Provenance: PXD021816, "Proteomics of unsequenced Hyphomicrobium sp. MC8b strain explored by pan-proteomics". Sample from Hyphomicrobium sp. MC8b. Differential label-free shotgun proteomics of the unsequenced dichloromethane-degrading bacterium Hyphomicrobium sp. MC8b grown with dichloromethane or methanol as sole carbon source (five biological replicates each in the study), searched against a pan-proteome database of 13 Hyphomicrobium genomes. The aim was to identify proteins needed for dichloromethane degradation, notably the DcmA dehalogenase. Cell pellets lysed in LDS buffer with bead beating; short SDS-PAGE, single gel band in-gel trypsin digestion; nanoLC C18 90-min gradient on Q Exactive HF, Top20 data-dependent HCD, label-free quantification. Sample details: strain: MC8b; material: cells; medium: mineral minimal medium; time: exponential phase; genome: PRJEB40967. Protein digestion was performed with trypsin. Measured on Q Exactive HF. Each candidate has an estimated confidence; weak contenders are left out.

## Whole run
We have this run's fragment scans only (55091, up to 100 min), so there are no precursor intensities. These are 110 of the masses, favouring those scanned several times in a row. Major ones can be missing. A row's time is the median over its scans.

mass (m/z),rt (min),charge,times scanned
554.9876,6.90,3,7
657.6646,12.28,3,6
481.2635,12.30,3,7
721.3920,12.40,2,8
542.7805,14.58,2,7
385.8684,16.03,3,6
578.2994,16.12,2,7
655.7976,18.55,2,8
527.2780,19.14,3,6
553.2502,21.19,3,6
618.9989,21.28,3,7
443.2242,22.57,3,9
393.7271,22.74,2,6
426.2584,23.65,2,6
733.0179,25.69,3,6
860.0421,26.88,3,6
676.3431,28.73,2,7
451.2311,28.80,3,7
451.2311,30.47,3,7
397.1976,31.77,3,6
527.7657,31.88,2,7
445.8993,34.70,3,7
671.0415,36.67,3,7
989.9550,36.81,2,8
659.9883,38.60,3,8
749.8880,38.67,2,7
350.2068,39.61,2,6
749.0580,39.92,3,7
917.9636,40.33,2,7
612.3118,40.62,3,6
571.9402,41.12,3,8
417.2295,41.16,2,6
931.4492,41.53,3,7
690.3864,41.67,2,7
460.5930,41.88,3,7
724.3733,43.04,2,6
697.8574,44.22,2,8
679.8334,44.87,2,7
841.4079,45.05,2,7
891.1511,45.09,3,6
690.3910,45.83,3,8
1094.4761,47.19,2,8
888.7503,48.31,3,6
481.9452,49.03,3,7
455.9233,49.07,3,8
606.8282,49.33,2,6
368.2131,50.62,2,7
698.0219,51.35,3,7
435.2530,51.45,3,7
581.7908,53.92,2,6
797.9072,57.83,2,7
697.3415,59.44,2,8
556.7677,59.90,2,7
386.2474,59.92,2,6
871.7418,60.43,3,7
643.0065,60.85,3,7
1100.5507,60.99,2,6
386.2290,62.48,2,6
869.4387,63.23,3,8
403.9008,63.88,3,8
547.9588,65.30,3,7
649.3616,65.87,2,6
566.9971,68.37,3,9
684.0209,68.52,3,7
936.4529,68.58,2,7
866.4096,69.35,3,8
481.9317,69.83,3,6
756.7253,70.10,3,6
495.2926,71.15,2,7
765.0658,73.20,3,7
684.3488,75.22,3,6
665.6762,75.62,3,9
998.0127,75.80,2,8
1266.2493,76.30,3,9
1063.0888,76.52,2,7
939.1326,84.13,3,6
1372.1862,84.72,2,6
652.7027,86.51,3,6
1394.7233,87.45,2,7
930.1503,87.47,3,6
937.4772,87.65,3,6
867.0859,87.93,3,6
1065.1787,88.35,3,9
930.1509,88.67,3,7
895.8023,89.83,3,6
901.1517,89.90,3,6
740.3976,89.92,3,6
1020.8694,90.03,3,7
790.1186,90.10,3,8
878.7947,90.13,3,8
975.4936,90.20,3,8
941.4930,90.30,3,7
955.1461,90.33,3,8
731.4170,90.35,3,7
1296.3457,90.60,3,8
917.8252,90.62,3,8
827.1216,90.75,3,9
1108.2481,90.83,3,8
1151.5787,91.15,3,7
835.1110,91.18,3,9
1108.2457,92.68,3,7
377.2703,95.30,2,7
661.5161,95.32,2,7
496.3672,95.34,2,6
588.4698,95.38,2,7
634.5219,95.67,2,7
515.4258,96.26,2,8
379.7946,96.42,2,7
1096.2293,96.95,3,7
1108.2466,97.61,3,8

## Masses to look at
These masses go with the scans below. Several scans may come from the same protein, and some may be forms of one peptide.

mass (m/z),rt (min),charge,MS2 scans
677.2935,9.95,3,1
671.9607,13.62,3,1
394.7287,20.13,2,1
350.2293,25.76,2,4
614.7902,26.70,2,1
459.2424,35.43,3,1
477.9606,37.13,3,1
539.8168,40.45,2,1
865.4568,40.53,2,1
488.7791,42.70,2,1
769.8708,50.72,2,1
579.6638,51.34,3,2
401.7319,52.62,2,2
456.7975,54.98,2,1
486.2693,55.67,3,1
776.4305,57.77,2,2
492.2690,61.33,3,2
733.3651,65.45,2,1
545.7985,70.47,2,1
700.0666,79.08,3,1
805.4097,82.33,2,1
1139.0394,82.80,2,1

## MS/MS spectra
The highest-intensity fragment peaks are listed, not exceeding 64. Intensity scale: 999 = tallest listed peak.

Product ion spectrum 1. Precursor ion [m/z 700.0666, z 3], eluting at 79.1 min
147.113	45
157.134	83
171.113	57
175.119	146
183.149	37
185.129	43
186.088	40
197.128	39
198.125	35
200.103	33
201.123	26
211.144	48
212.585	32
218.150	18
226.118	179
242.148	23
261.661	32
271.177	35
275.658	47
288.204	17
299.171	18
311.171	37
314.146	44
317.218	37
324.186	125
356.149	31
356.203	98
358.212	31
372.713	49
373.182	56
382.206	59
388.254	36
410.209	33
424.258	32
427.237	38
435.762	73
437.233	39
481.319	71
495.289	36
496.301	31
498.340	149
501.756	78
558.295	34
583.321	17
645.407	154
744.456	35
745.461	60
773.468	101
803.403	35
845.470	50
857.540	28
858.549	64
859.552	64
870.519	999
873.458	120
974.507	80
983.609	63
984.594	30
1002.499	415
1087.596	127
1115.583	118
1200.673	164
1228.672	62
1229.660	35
Best hit: AQRPPPPEELIPQFPLIR (prob. 99%)
From: a variant or close relative of DNA polymerase I (polA, A0A1I7NPU7, Hyphomicrobium facile)
What each peak is: 175.119 (y1), 183.149 (internal IP-CO), 198.125 (internal PQ-CO), 200.103 (b2), 211.144 (internal IP), 226.118 (internal PQ), 271.177 (y2-NH3), 275.658 (b5^2), 288.204 (y2), 324.186 (b6^2), 356.203 (b3), 358.212 (internal FPL), 372.713 (b7^2), 435.762 (y7^2), 437.233 (b8^2), 481.319 (y4-NH3), 498.340 (y4), 501.756 (b9^2), 558.295 (b10^2), 583.321 (internal PQFPL), 645.407 (y5), 773.468 (y6), 870.519 (y7), 873.458 (b8), 974.507 (a9), 983.609 (y8), 1002.499 (b9), 1087.596 (a10), 1115.583 (b10), 1200.673 (a11), 1228.672 (b11)
Probable co-eluting peptide: LGANAILGVSLAVAK [z=2] - 147.113 (y1), 171.113 (b2), 218.150 (y2), 242.148 (b3), 317.218 (y3), 388.254 (y4), 744.456 (y8), 857.540 (y9)

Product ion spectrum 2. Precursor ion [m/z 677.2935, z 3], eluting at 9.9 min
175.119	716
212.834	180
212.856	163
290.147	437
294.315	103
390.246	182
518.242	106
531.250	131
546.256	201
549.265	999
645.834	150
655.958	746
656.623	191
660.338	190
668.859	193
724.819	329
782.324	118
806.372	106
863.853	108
Best hit: M(+15.99)RYDQNDRESSNVEDR (prob. 90%)
From: Metalloprotease (HYPDE_30113, N0B618, Hyphomicrobium denitrificans)
What each peak is: 175.119 (y1), 290.147 (y2), 546.256 (y9^2), 655.958 (p-CH4SO^3), 724.819 (y12^2), 782.324 (y13^2), 806.372 (y7), 863.853 (y14^2)

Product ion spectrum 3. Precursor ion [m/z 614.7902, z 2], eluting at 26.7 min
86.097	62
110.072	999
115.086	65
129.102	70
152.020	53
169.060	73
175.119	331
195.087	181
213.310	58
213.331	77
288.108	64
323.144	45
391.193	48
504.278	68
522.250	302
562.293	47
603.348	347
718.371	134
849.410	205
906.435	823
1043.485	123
Best hit: NAHGM(+15.99)DVLAER (prob. 80%)
From: DNA polymerase I (polA, A0A1I7NPU7, Hyphomicrobium facile), if the peptide is right
What each peak is: 86.097 (imm. L/I), 110.072 (imm. H), 169.060 (b2-NH3), 175.119 (y1), 195.087 (internal HG), 323.144 (b3), 522.250 (y9^2), 849.410 (y7), 906.435 (y8), 1043.485 (y9)

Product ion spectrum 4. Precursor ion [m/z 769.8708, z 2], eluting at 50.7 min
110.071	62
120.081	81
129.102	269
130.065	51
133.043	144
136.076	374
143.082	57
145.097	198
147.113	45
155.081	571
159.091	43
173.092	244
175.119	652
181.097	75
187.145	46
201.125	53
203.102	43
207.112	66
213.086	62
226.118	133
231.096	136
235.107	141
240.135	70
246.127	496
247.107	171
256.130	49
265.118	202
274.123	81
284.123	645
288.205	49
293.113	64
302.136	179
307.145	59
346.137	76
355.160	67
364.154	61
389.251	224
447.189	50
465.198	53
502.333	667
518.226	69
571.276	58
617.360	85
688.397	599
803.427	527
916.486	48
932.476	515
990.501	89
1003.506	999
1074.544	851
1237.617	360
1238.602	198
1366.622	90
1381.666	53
Best hit: unidentified

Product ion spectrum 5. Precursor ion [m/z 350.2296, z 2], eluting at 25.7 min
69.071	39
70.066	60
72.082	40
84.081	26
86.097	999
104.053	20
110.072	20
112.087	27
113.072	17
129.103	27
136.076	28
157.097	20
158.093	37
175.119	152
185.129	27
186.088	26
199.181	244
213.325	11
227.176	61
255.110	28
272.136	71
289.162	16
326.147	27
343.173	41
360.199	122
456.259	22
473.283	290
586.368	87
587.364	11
Best hit: IILAGGR (prob. 99%)
From: Hydrophobe/amphiphile efflux-1 (HAE1) family protein (SAMN04488557_2892, A0A1I7NQE5, Hyphomicrobium facile)
What each peak is: 86.097 (imm. L/I), 112.087 (imm. R-NH3), 158.093 (y1-NH3), 175.119 (y1), 185.129 (internal LA), 186.088 (internal AGG), 199.181 (a2), 227.176 (b2), 272.136 (y3-NH3), 289.162 (y3), 343.173 (y4-NH3), 360.199 (y4), 456.259 (y5-NH3), 473.283 (y5), 586.368 (y6)

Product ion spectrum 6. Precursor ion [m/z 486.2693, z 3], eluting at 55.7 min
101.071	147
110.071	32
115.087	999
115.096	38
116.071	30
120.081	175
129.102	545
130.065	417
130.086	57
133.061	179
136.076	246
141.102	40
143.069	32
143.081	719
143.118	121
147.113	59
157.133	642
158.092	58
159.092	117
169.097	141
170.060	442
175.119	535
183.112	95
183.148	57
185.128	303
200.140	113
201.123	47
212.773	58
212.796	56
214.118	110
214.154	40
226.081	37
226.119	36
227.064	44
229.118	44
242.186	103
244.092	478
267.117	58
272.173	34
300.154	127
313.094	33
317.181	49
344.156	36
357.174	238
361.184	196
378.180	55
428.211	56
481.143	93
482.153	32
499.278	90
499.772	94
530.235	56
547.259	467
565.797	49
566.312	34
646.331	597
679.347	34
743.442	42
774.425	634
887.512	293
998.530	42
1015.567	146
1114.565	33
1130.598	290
Best hit: AAAIDQLKVWGER (prob. 99%)
From: Signal recognition particle receptor FtsY (ftsY, A0A1I7NSS8, Hyphomicrobium facile)
What each peak is: 101.071 (imm. Q), 115.087 (a2), 143.081 (b2), 157.133 (internal AI-CO), 158.092 (y1-NH3), 159.092 (imm. W), 175.119 (y1), 185.128 (internal AI), 201.123 (internal ID-CO), 214.118 (b3), 229.118 (internal ID), 242.186 (internal LK), 244.092 (internal DQ), 300.154 (internal AID), 344.156 (y3-NH3), 357.174 (internal IDQ), 361.184 (y3), 428.211 (internal AIDQ), 499.278 (y8-H2O^2), 499.772 (y8-NH3^2), 530.235 (y4-NH3), 547.259 (y4), 565.797 (y9^2), 646.331 (y5), 774.425 (y6), 887.512 (y7), 1015.567 (y8), 1130.598 (y9)

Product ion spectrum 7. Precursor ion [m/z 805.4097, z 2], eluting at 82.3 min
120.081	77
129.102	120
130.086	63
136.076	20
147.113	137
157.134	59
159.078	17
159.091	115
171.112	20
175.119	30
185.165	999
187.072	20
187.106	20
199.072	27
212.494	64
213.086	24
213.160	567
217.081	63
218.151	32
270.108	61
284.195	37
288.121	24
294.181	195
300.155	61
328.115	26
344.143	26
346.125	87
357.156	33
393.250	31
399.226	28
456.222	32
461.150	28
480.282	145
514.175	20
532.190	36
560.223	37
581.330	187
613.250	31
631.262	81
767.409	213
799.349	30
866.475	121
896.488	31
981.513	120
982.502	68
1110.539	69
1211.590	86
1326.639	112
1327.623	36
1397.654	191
Best hit: VLADTEDVWTSVFK (prob. 99%)
From: Metalloprotease (HYPDE_30113, N0B618, Hyphomicrobium denitrificans)
What each peak is: 120.081 (imm. F), 129.102 (y1-H2O), 130.086 (y1-NH3), 147.113 (y1), 159.078 (internal AD-CO), 159.091 (imm. W), 185.165 (a2), 187.072 (internal AD), 187.106 (internal SV), 199.072 (internal DT-H2O), 213.160 (b2), 217.081 (internal DT), 270.108 (internal ADT-H2O), 284.195 (b3), 288.121 (internal ADT), 294.181 (y2), 300.155 (internal LAD), 328.115 (internal DTE-H2O), 344.143 (internal EDV), 346.125 (internal DTE), 393.250 (y3), 399.226 (b4), 461.150 (internal DTED), 480.282 (y4), 581.330 (y5), 767.409 (y6), 866.475 (y7), 981.513 (y8), 1110.539 (y9), 1211.590 (y10), 1397.654 (y12)

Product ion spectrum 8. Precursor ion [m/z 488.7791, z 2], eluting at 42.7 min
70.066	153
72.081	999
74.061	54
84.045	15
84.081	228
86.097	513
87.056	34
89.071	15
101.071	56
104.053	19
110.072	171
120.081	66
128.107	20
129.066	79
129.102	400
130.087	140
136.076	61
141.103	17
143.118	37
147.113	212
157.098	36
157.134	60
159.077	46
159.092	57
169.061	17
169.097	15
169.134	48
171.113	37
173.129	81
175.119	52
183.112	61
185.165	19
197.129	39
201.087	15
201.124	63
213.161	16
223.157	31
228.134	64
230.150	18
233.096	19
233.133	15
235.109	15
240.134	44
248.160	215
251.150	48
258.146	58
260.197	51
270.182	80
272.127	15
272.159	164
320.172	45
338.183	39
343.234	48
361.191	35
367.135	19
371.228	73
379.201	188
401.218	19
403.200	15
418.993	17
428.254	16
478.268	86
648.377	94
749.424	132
Best hit: AGVTGLVMTK (prob. 99%)
From: a variant or close relative of Signal recognition particle receptor FtsY (ftsY, A0A1I7NSS8, Hyphomicrobium facile)
What each peak is: 72.081 (imm. V), 74.061 (imm. T), 84.081 (imm. K-NH3), 86.097 (imm. L/I), 101.071 (a2), 104.053 (imm. M), 129.066 (b2), 129.102 (y1-H2O), 130.087 (y1-NH3), 143.118 (internal GL-CO), 147.113 (y1), 157.098 (internal GV), 159.077 (internal TG), 171.113 (internal GL), 173.129 (internal VT-CO), 183.112 (internal VT-H2O), 185.165 (internal LV-CO), 201.124 (internal VT), 213.161 (internal LV), 228.134 (b3), 230.150 (y2-H2O), 233.096 (internal MT), 240.134 (internal GVT-H2O), 248.160 (y2), 258.146 (internal GVT), 270.182 (internal GLV), 272.159 (internal TGL), 361.191 (y3-H2O), 371.228 (internal VTGL), 379.201 (y3), 478.268 (y4), 648.377 (y6), 749.424 (y7)

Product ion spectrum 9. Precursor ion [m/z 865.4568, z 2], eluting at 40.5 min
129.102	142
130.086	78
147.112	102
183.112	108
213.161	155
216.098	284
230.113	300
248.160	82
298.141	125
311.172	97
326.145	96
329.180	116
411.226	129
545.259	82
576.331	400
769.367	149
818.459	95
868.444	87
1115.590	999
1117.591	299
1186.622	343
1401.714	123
Best hit: VTQSGAAPAELETQVTK (prob. 90%)
From: Hydrophobe/amphiphile efflux-1 (HAE1) family protein (SAMN04488557_2892, A0A1I7NQE5, Hyphomicrobium facile)
What each peak is: 129.102 (y1-H2O), 130.086 (y1-NH3), 147.112 (y1), 183.112 (b2-H2O), 216.098 (internal QS), 230.113 (internal TQ), 248.160 (y2), 298.141 (internal PAE), 311.172 (b3-H2O), 329.180 (b3), 576.331 (y5), 818.459 (y7), 1115.590 (y10), 1186.622 (y11), 1401.714 (y14)

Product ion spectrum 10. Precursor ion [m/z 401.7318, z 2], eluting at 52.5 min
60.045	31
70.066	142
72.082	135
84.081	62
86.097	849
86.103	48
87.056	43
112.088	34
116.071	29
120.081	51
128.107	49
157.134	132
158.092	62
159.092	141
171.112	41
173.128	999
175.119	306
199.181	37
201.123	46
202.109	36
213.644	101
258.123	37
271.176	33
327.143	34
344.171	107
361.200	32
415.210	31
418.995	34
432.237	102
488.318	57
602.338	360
Best hit: SIGLAWR (prob. 90%)
From: LysR family transcriptional regulator, hydrogen peroxide-inducible genes activator (SAMN04488557_0606, A0A1I7MWT0, Hyphomicrobium facile)
What each peak is: 60.045 (a1), 86.097 (imm. L/I), 112.088 (imm. R-NH3), 158.092 (y1-NH3), 159.092 (imm. W), 171.112 (internal IG), 173.128 (a2), 175.119 (y1), 201.123 (b2), 258.123 (internal AW), 344.171 (y2-NH3), 361.200 (y2), 415.210 (y3-NH3), 432.237 (y3), 602.338 (y5)

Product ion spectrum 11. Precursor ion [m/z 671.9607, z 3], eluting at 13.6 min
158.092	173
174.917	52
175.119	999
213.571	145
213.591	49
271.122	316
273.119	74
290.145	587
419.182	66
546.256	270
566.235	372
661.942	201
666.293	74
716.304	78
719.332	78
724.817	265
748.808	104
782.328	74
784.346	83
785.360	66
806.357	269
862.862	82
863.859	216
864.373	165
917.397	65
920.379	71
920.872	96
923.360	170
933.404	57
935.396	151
Against scan 2, this peptide measures about 16.00 Da lighter. Shared peaks include scan 2's y1, y2, y7, y9^2, y12^2, y13^2 and y14^2.
Best hit: MRYDQNDRESSNVEDR (prob. 99%)
From: Metalloprotease (HYPDE_30113, N0B618, Hyphomicrobium denitrificans)
What each peak is: 158.092 (y1-NH3), 175.119 (y1), 271.122 (b2-NH3), 273.119 (y2-NH3), 290.145 (y2), 419.182 (y3), 546.256 (y9^2), 566.235 (b4), 716.304 (y12-NH3^2), 719.332 (y6), 724.817 (y12^2), 748.808 (b12^2), 782.328 (y13^2), 806.357 (y7), 862.862 (b14^2), 863.859 (y14^2), 917.397 (y8-H2O), 920.379 (b15^2), 923.360 (b7), 933.404 (y15-NH3^2), 935.396 (y8)

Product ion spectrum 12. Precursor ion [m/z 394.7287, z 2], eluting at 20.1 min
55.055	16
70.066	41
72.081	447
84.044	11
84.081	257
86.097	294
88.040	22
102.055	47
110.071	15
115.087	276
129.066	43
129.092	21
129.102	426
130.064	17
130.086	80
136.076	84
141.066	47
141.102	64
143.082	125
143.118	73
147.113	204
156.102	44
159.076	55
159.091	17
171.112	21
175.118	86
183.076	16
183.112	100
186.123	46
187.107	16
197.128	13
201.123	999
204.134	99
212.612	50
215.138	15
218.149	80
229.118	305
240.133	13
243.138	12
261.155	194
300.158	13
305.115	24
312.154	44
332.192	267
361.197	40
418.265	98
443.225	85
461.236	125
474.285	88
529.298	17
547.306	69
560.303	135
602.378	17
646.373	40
Best hit: not identified

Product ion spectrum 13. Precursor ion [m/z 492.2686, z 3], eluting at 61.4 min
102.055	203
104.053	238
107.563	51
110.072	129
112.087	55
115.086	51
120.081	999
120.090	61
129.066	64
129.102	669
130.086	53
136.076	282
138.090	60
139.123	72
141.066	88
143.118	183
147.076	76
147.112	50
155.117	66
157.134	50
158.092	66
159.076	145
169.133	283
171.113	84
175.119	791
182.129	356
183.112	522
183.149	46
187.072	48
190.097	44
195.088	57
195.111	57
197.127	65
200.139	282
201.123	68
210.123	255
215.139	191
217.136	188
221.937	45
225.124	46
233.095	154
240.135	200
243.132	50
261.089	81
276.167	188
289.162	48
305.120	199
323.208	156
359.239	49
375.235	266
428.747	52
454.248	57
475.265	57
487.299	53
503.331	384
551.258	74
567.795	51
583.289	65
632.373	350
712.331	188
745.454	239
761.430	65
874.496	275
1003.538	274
Best hit: QVLMEELEKVTR (prob. 99%)
From: Signal recognition particle receptor FtsY (ftsY, A0A1I7NSS8, Hyphomicrobium facile)
What each peak is: 102.055 (imm. E), 104.053 (imm. M), 112.087 (imm. R-NH3), 158.092 (y1-NH3), 175.119 (y1), 200.139 (a2), 210.123 (b2-H2O), 276.167 (y2), 323.208 (b3-H2O), 375.235 (y3), 428.747 (y7-H2O^2), 454.248 (b4-H2O), 503.331 (y4), 567.795 (y9^2), 583.289 (b5-H2O), 632.373 (y5), 712.331 (b6-H2O), 745.454 (y6), 874.496 (y7), 1003.538 (y8)

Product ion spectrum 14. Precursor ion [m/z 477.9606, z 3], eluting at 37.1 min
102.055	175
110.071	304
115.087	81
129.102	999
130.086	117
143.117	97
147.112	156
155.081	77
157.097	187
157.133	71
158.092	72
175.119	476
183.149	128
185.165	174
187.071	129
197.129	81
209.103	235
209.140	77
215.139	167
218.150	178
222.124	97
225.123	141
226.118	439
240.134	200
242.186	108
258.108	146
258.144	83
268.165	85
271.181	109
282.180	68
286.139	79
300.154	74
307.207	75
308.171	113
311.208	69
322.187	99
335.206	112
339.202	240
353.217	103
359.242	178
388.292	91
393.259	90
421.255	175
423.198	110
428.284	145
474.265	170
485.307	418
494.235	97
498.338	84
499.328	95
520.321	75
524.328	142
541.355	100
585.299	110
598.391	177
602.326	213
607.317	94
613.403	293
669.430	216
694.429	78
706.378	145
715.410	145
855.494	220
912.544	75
Best hit: VLAHVADIPQLKK (prob. 99%)
From: DNA polymerase I (polA, A0A1I7NPU7, Hyphomicrobium facile)
What each peak is: 110.071 (imm. H), 129.102 (y1-H2O), 130.086 (y1-NH3), 147.112 (y1), 185.165 (a2), 307.207 (y5^2), 388.292 (y3), 393.259 (a4), 421.255 (b4), 498.338 (y4-H2O), 499.328 (y4-NH3), 520.321 (b5), 613.403 (y5), 706.378 (b7), 912.544 (y8)

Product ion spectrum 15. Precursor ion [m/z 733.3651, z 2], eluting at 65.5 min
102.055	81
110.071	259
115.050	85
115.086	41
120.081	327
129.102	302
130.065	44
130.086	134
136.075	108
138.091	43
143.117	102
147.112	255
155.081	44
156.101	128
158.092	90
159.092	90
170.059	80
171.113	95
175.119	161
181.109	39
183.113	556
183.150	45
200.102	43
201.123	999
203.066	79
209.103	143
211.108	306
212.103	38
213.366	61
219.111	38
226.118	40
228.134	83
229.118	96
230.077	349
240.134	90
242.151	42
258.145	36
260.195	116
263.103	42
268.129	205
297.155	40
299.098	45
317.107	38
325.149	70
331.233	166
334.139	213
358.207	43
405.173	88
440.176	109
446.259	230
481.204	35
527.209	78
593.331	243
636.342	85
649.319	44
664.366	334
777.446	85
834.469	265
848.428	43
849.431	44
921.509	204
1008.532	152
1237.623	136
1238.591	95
Best hit: EVGGDSSGLAFDALK (prob. 99%)
From: Signal recognition particle receptor FtsY (ftsY, A0A1I7NSS8, Hyphomicrobium facile)
What each peak is: 102.055 (a1), 115.050 (internal GG), 120.081 (imm. F), 129.102 (y1-H2O), 130.086 (y1-NH3), 143.117 (internal GL-CO), 147.112 (y1), 171.113 (internal GL), 201.123 (a2), 203.066 (internal DS), 211.108 (b2-H2O), 219.111 (internal AF), 229.118 (b2), 230.077 (internal GGD), 242.151 (internal GLA), 258.145 (a3), 260.195 (y2), 263.103 (internal FD), 268.129 (b3-H2O), 317.107 (internal GGDS), 325.149 (b4-H2O), 331.233 (y3), 334.139 (internal AFD), 405.173 (internal AFDA), 440.176 (b5-H2O), 446.259 (y4), 527.209 (b6-H2O), 593.331 (y5), 664.366 (y6), 777.446 (y7), 834.469 (y8), 921.509 (y9), 1008.532 (y10)

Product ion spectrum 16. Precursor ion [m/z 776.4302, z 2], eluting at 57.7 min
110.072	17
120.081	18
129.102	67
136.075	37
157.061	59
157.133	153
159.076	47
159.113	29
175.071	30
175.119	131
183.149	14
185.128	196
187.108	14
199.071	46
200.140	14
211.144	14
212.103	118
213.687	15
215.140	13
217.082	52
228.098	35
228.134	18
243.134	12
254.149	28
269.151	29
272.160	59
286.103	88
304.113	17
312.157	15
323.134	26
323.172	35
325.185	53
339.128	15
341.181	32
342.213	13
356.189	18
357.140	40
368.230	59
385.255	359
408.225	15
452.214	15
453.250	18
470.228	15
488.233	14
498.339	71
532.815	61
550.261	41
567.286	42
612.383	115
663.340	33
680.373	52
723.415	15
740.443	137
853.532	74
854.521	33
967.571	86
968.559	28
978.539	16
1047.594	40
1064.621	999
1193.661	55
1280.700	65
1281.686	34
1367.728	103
Best hit: no reliable match

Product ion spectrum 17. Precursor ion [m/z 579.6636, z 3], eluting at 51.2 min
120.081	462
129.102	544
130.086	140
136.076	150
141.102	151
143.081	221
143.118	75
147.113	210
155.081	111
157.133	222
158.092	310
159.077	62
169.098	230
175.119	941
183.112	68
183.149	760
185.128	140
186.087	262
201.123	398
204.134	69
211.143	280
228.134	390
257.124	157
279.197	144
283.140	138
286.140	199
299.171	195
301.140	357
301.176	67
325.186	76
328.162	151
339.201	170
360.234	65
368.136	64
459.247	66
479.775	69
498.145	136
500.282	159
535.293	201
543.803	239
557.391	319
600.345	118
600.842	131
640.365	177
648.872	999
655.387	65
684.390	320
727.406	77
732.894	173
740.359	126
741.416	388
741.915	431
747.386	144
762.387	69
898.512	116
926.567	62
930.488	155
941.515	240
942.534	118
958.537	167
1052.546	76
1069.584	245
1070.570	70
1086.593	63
Best hit: AAINAPIQGSAADIIRR (prob. 99%)
From: DNA polymerase I (polA, A0A1I7NPU7, Hyphomicrobium facile)
What each peak is: 143.081 (b2), 158.092 (y1-NH3), 175.119 (y1), 279.197 (y4^2), 283.140 (internal NAP), 299.171 (internal AIN), 339.201 (internal PIQ), 479.775 (y9^2), 535.293 (y10-NH3^2), 543.803 (y10^2), 557.391 (y4), 600.345 (y11^2), 600.842 (y11^2 isotope), 640.365 (y12-NH3^2), 648.872 (y12^2), 655.387 (y5-NH3), 684.390 (y13^2), 732.894 (y14-NH3^2), 741.416 (y14^2), 741.915 (y14^2 isotope), 941.515 (y9-NH3), 958.537 (y9), 1086.593 (y10)

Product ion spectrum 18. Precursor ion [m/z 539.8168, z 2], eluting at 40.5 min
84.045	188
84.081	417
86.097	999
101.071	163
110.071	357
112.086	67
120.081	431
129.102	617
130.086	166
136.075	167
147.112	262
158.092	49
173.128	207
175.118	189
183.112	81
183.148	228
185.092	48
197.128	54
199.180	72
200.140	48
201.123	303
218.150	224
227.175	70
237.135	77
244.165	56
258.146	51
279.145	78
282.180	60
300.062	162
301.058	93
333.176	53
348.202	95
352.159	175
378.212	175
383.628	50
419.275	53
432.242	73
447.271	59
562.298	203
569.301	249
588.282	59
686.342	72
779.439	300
Best hit: LSVPIHVDAK (prob. 99%)
From: DNA polymerase I (polA, A0A1I7NPU7, Hyphomicrobium facile)
What each peak is: 84.081 (imm. K-NH3), 86.097 (imm. L/I), 110.071 (imm. H), 129.102 (y1-H2O), 130.086 (y1-NH3), 147.112 (y1), 173.128 (a2), 183.112 (b2-H2O), 197.128 (internal VP), 200.140 (y2-H2O), 201.123 (b2), 218.150 (y2), 237.135 (internal HV), 282.180 (b3-H2O), 333.176 (y3), 348.202 (internal PIH), 352.159 (internal HVD), 432.242 (y4), 447.271 (internal VPIH), 562.298 (internal PIHVD), 569.301 (y5), 779.439 (y7)

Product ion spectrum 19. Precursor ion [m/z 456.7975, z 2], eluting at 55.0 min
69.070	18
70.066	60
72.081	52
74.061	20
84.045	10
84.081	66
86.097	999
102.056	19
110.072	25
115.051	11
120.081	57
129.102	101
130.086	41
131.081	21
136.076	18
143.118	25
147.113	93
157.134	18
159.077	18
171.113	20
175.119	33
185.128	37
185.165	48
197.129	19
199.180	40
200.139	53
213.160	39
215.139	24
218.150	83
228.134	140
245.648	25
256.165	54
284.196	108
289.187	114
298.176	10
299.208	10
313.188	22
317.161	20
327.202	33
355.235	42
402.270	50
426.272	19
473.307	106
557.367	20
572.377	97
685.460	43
Best hit: GGILVAIAAK (prob. 99%)
From: Signal recognition particle receptor FtsY (ftsY, A0A1I7NSS8, Hyphomicrobium facile)
What each peak is: 72.081 (imm. V), 84.081 (imm. K-NH3), 86.097 (imm. L/I), 115.051 (b2), 129.102 (y1-H2O), 130.086 (y1-NH3), 143.118 (internal GI-CO), 147.113 (y1), 157.134 (internal AI-CO), 171.113 (internal GI), 185.128 (internal AI), 185.165 (internal LV-CO), 200.139 (a3), 213.160 (internal LV), 218.150 (y2), 228.134 (b3), 256.165 (internal AIA), 284.196 (internal GIL), 289.187 (y3), 327.202 (internal AIAA), 355.235 (internal VAIA), 402.270 (y4), 473.307 (y5), 572.377 (y6), 685.460 (y7)

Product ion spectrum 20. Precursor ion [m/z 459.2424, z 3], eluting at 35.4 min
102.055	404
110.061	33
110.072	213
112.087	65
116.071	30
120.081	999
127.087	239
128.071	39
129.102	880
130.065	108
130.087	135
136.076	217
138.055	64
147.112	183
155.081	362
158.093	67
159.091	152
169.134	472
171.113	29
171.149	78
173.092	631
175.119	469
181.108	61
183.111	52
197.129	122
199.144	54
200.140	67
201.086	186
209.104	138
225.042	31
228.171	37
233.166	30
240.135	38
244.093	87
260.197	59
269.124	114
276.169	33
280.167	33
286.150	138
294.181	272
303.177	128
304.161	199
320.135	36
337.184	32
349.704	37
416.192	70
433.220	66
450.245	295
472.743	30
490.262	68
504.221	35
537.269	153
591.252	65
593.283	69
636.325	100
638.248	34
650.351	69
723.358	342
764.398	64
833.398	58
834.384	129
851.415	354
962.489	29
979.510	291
Best hit: EAPVKQSWFQR (prob. 99%)
From: Signal recognition particle receptor FtsY (ftsY, A0A1I7NSS8, Hyphomicrobium facile)
What each peak is: 102.055 (a1), 112.087 (imm. R-NH3), 120.081 (imm. F), 158.093 (y1-NH3), 159.091 (imm. W), 169.134 (internal PV-CO), 173.092 (a2), 175.119 (y1), 197.129 (internal PV), 201.086 (b2), 228.171 (internal VK), 286.150 (y2-NH3), 303.177 (y2), 433.220 (y3-NH3), 450.245 (y3), 490.262 (y7^2), 537.269 (b9^2), 636.325 (y4), 723.358 (y5), 833.398 (y6-H2O), 834.384 (y6-NH3), 851.415 (y6), 962.489 (y7-NH3), 979.510 (y7)

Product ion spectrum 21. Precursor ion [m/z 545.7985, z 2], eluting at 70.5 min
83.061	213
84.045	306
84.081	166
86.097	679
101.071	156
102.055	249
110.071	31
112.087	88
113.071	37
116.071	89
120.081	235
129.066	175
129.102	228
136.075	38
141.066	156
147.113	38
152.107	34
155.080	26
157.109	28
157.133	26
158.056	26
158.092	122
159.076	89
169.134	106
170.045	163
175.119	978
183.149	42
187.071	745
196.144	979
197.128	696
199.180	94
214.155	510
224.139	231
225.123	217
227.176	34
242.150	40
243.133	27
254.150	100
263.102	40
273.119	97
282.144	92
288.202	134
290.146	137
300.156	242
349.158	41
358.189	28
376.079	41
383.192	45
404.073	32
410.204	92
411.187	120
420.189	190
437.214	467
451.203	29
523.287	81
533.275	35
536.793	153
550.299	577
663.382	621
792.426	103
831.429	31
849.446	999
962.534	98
Best hit: QLGELLFDR (prob. 99%)
From: DNA polymerase I (polA, A0A1I7NPU7, Hyphomicrobium facile)
What each peak is: 84.045 (imm. E-H2O), 86.097 (imm. L/I), 101.071 (a1), 102.055 (imm. E), 112.087 (imm. R-NH3), 120.081 (imm. F), 157.109 (y1-H2O), 158.092 (y1-NH3), 159.076 (internal GE-CO), 175.119 (y1), 187.071 (internal GE), 199.180 (internal LL-CO), 214.155 (a2), 224.139 (b2-H2O), 225.123 (b2-NH3), 227.176 (internal LL), 242.150 (b2), 243.133 (internal EL), 263.102 (internal FD), 273.119 (y2-NH3), 282.144 (b3-NH3), 290.146 (y2), 300.156 (internal LGE), 410.204 (b4-H2O), 411.187 (b4-NH3), 420.189 (y3-NH3), 437.214 (y3), 523.287 (b5-H2O), 533.275 (y4-NH3), 536.793 (p-H2O^2), 550.299 (y4), 663.382 (y5), 792.426 (y6), 831.429 (y7-H2O), 849.446 (y7), 962.534 (y8)

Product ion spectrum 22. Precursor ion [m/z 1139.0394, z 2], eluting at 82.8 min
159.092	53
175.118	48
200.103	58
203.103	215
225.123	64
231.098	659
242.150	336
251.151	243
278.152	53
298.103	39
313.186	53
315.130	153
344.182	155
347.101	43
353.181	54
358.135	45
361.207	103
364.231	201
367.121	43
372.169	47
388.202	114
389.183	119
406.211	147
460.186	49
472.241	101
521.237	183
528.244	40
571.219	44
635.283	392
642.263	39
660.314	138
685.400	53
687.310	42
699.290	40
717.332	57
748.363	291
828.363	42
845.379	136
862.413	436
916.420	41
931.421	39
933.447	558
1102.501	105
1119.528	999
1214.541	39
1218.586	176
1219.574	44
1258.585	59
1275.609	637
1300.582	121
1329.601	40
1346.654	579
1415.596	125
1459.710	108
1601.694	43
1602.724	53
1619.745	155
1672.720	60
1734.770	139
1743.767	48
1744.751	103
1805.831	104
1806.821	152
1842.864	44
Best hit: TELQADC(+57.02)LAGVWANLNDQMK (prob. 99%)
From: Metalloprotease (HYPDE_30113, N0B618, Hyphomicrobium denitrificans)
What each peak is: 159.092 (imm. W), 200.103 (internal QA), 203.103 (a2), 231.098 (b2), 242.150 (internal LQ), 278.152 (y2), 313.186 (internal LQA), 315.130 (internal QAD), 344.182 (b3), 347.101 (internal ADC(+57.02)), 358.135 (internal NDQ), 372.169 (internal WAN), 388.202 (y3-H2O), 389.183 (y3-NH3), 406.211 (y3), 460.186 (internal ADC(+57.02)L), 472.241 (b4), 521.237 (y4), 635.283 (y5), 748.363 (y6), 845.379 (y7-NH3), 862.413 (y7), 916.420 (y8-NH3), 931.421 (b8), 933.447 (y8), 1102.501 (y9-NH3), 1119.528 (y9), 1218.586 (y10), 1258.585 (y11-NH3), 1275.609 (y11), 1346.654 (y12), 1602.724 (y14-NH3), 1619.745 (y14), 1734.770 (y15), 1805.831 (y16), 1806.821 (y16 isotope)

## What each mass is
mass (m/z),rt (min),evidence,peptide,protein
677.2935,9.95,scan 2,M(+15.99)RYDQNDRESSNVEDR,Metalloprotease (N0B618)
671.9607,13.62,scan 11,MRYDQNDRESSNVEDR,Metalloprotease (N0B618)
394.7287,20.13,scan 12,unknown,-
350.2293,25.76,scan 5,IILAGGR,Hydrophobe/amphiphile efflux-1 (HAE1) family protein (A0A1I7NQE5)
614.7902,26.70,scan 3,NAHGM(+15.99)DVLAER (uncertain),"polA, if the peptide is right"
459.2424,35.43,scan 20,EAPVKQSWFQR,ftsY
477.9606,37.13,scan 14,VLAHVADIPQLKK,polA
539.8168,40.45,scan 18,LSVPIHVDAK,polA
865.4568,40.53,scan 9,VTQSGAAPAELETQVTK,Hydrophobe/amphiphile efflux-1 (HAE1) family protein (A0A1I7NQE5)
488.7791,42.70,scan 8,AGVTGLVMTK,a variant or close relative of ftsY
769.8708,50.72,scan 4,unknown,-
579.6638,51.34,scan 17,AAINAPIQGSAADIIRR,polA
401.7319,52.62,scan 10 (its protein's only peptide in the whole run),SIGLAWR,"LysR family transcriptional regulator, hydrogen peroxide-inducible genes activator (A0A1I7MWT0) (rests on one peptide)"
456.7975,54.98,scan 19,GGILVAIAAK,ftsY
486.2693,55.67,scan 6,AAAIDQLKVWGER,ftsY
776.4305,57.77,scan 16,unknown,-
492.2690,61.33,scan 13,QVLMEELEKVTR,ftsY
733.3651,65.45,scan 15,EVGGDSSGLAFDALK,ftsY
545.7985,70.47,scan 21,QLGELLFDR,polA
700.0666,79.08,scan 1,AQRPPPPEELIPQFPLIR,a variant or close relative of polA
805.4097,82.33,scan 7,VLADTEDVWTSVFK,Metalloprotease (N0B618)
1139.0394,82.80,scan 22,TELQADC(+57.02)LAGVWANLNDQMK,Metalloprotease (N0B618)

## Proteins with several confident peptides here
- Scans 1, 14, 17, 18 and 21: 5 peptides of DNA polymerase I (polA, A0A1I7NPU7, Hyphomicrobium facile) or of its close relatives. Scan 3 may belong here too.
- Scans 2, 7, 11 and 22: 3 peptides of Metalloprotease (HYPDE_30113, N0B618, Hyphomicrobium denitrificans). These scans cover residues 1-16, 115-128 and 232-251 of its 319 residues.
- Scans 5 and 9: 2 peptides of Hydrophobe/amphiphile efflux-1 (HAE1) family protein (SAMN04488557_2892, A0A1I7NQE5, Hyphomicrobium facile). These scans cover residues 51-67 and 247-253 of its 1054 residues.
- Scans 6, 8, 13, 15, 19 and 20: 6 peptides of Signal recognition particle receptor FtsY (ftsY, A0A1I7NSS8, Hyphomicrobium facile) or of its close relatives.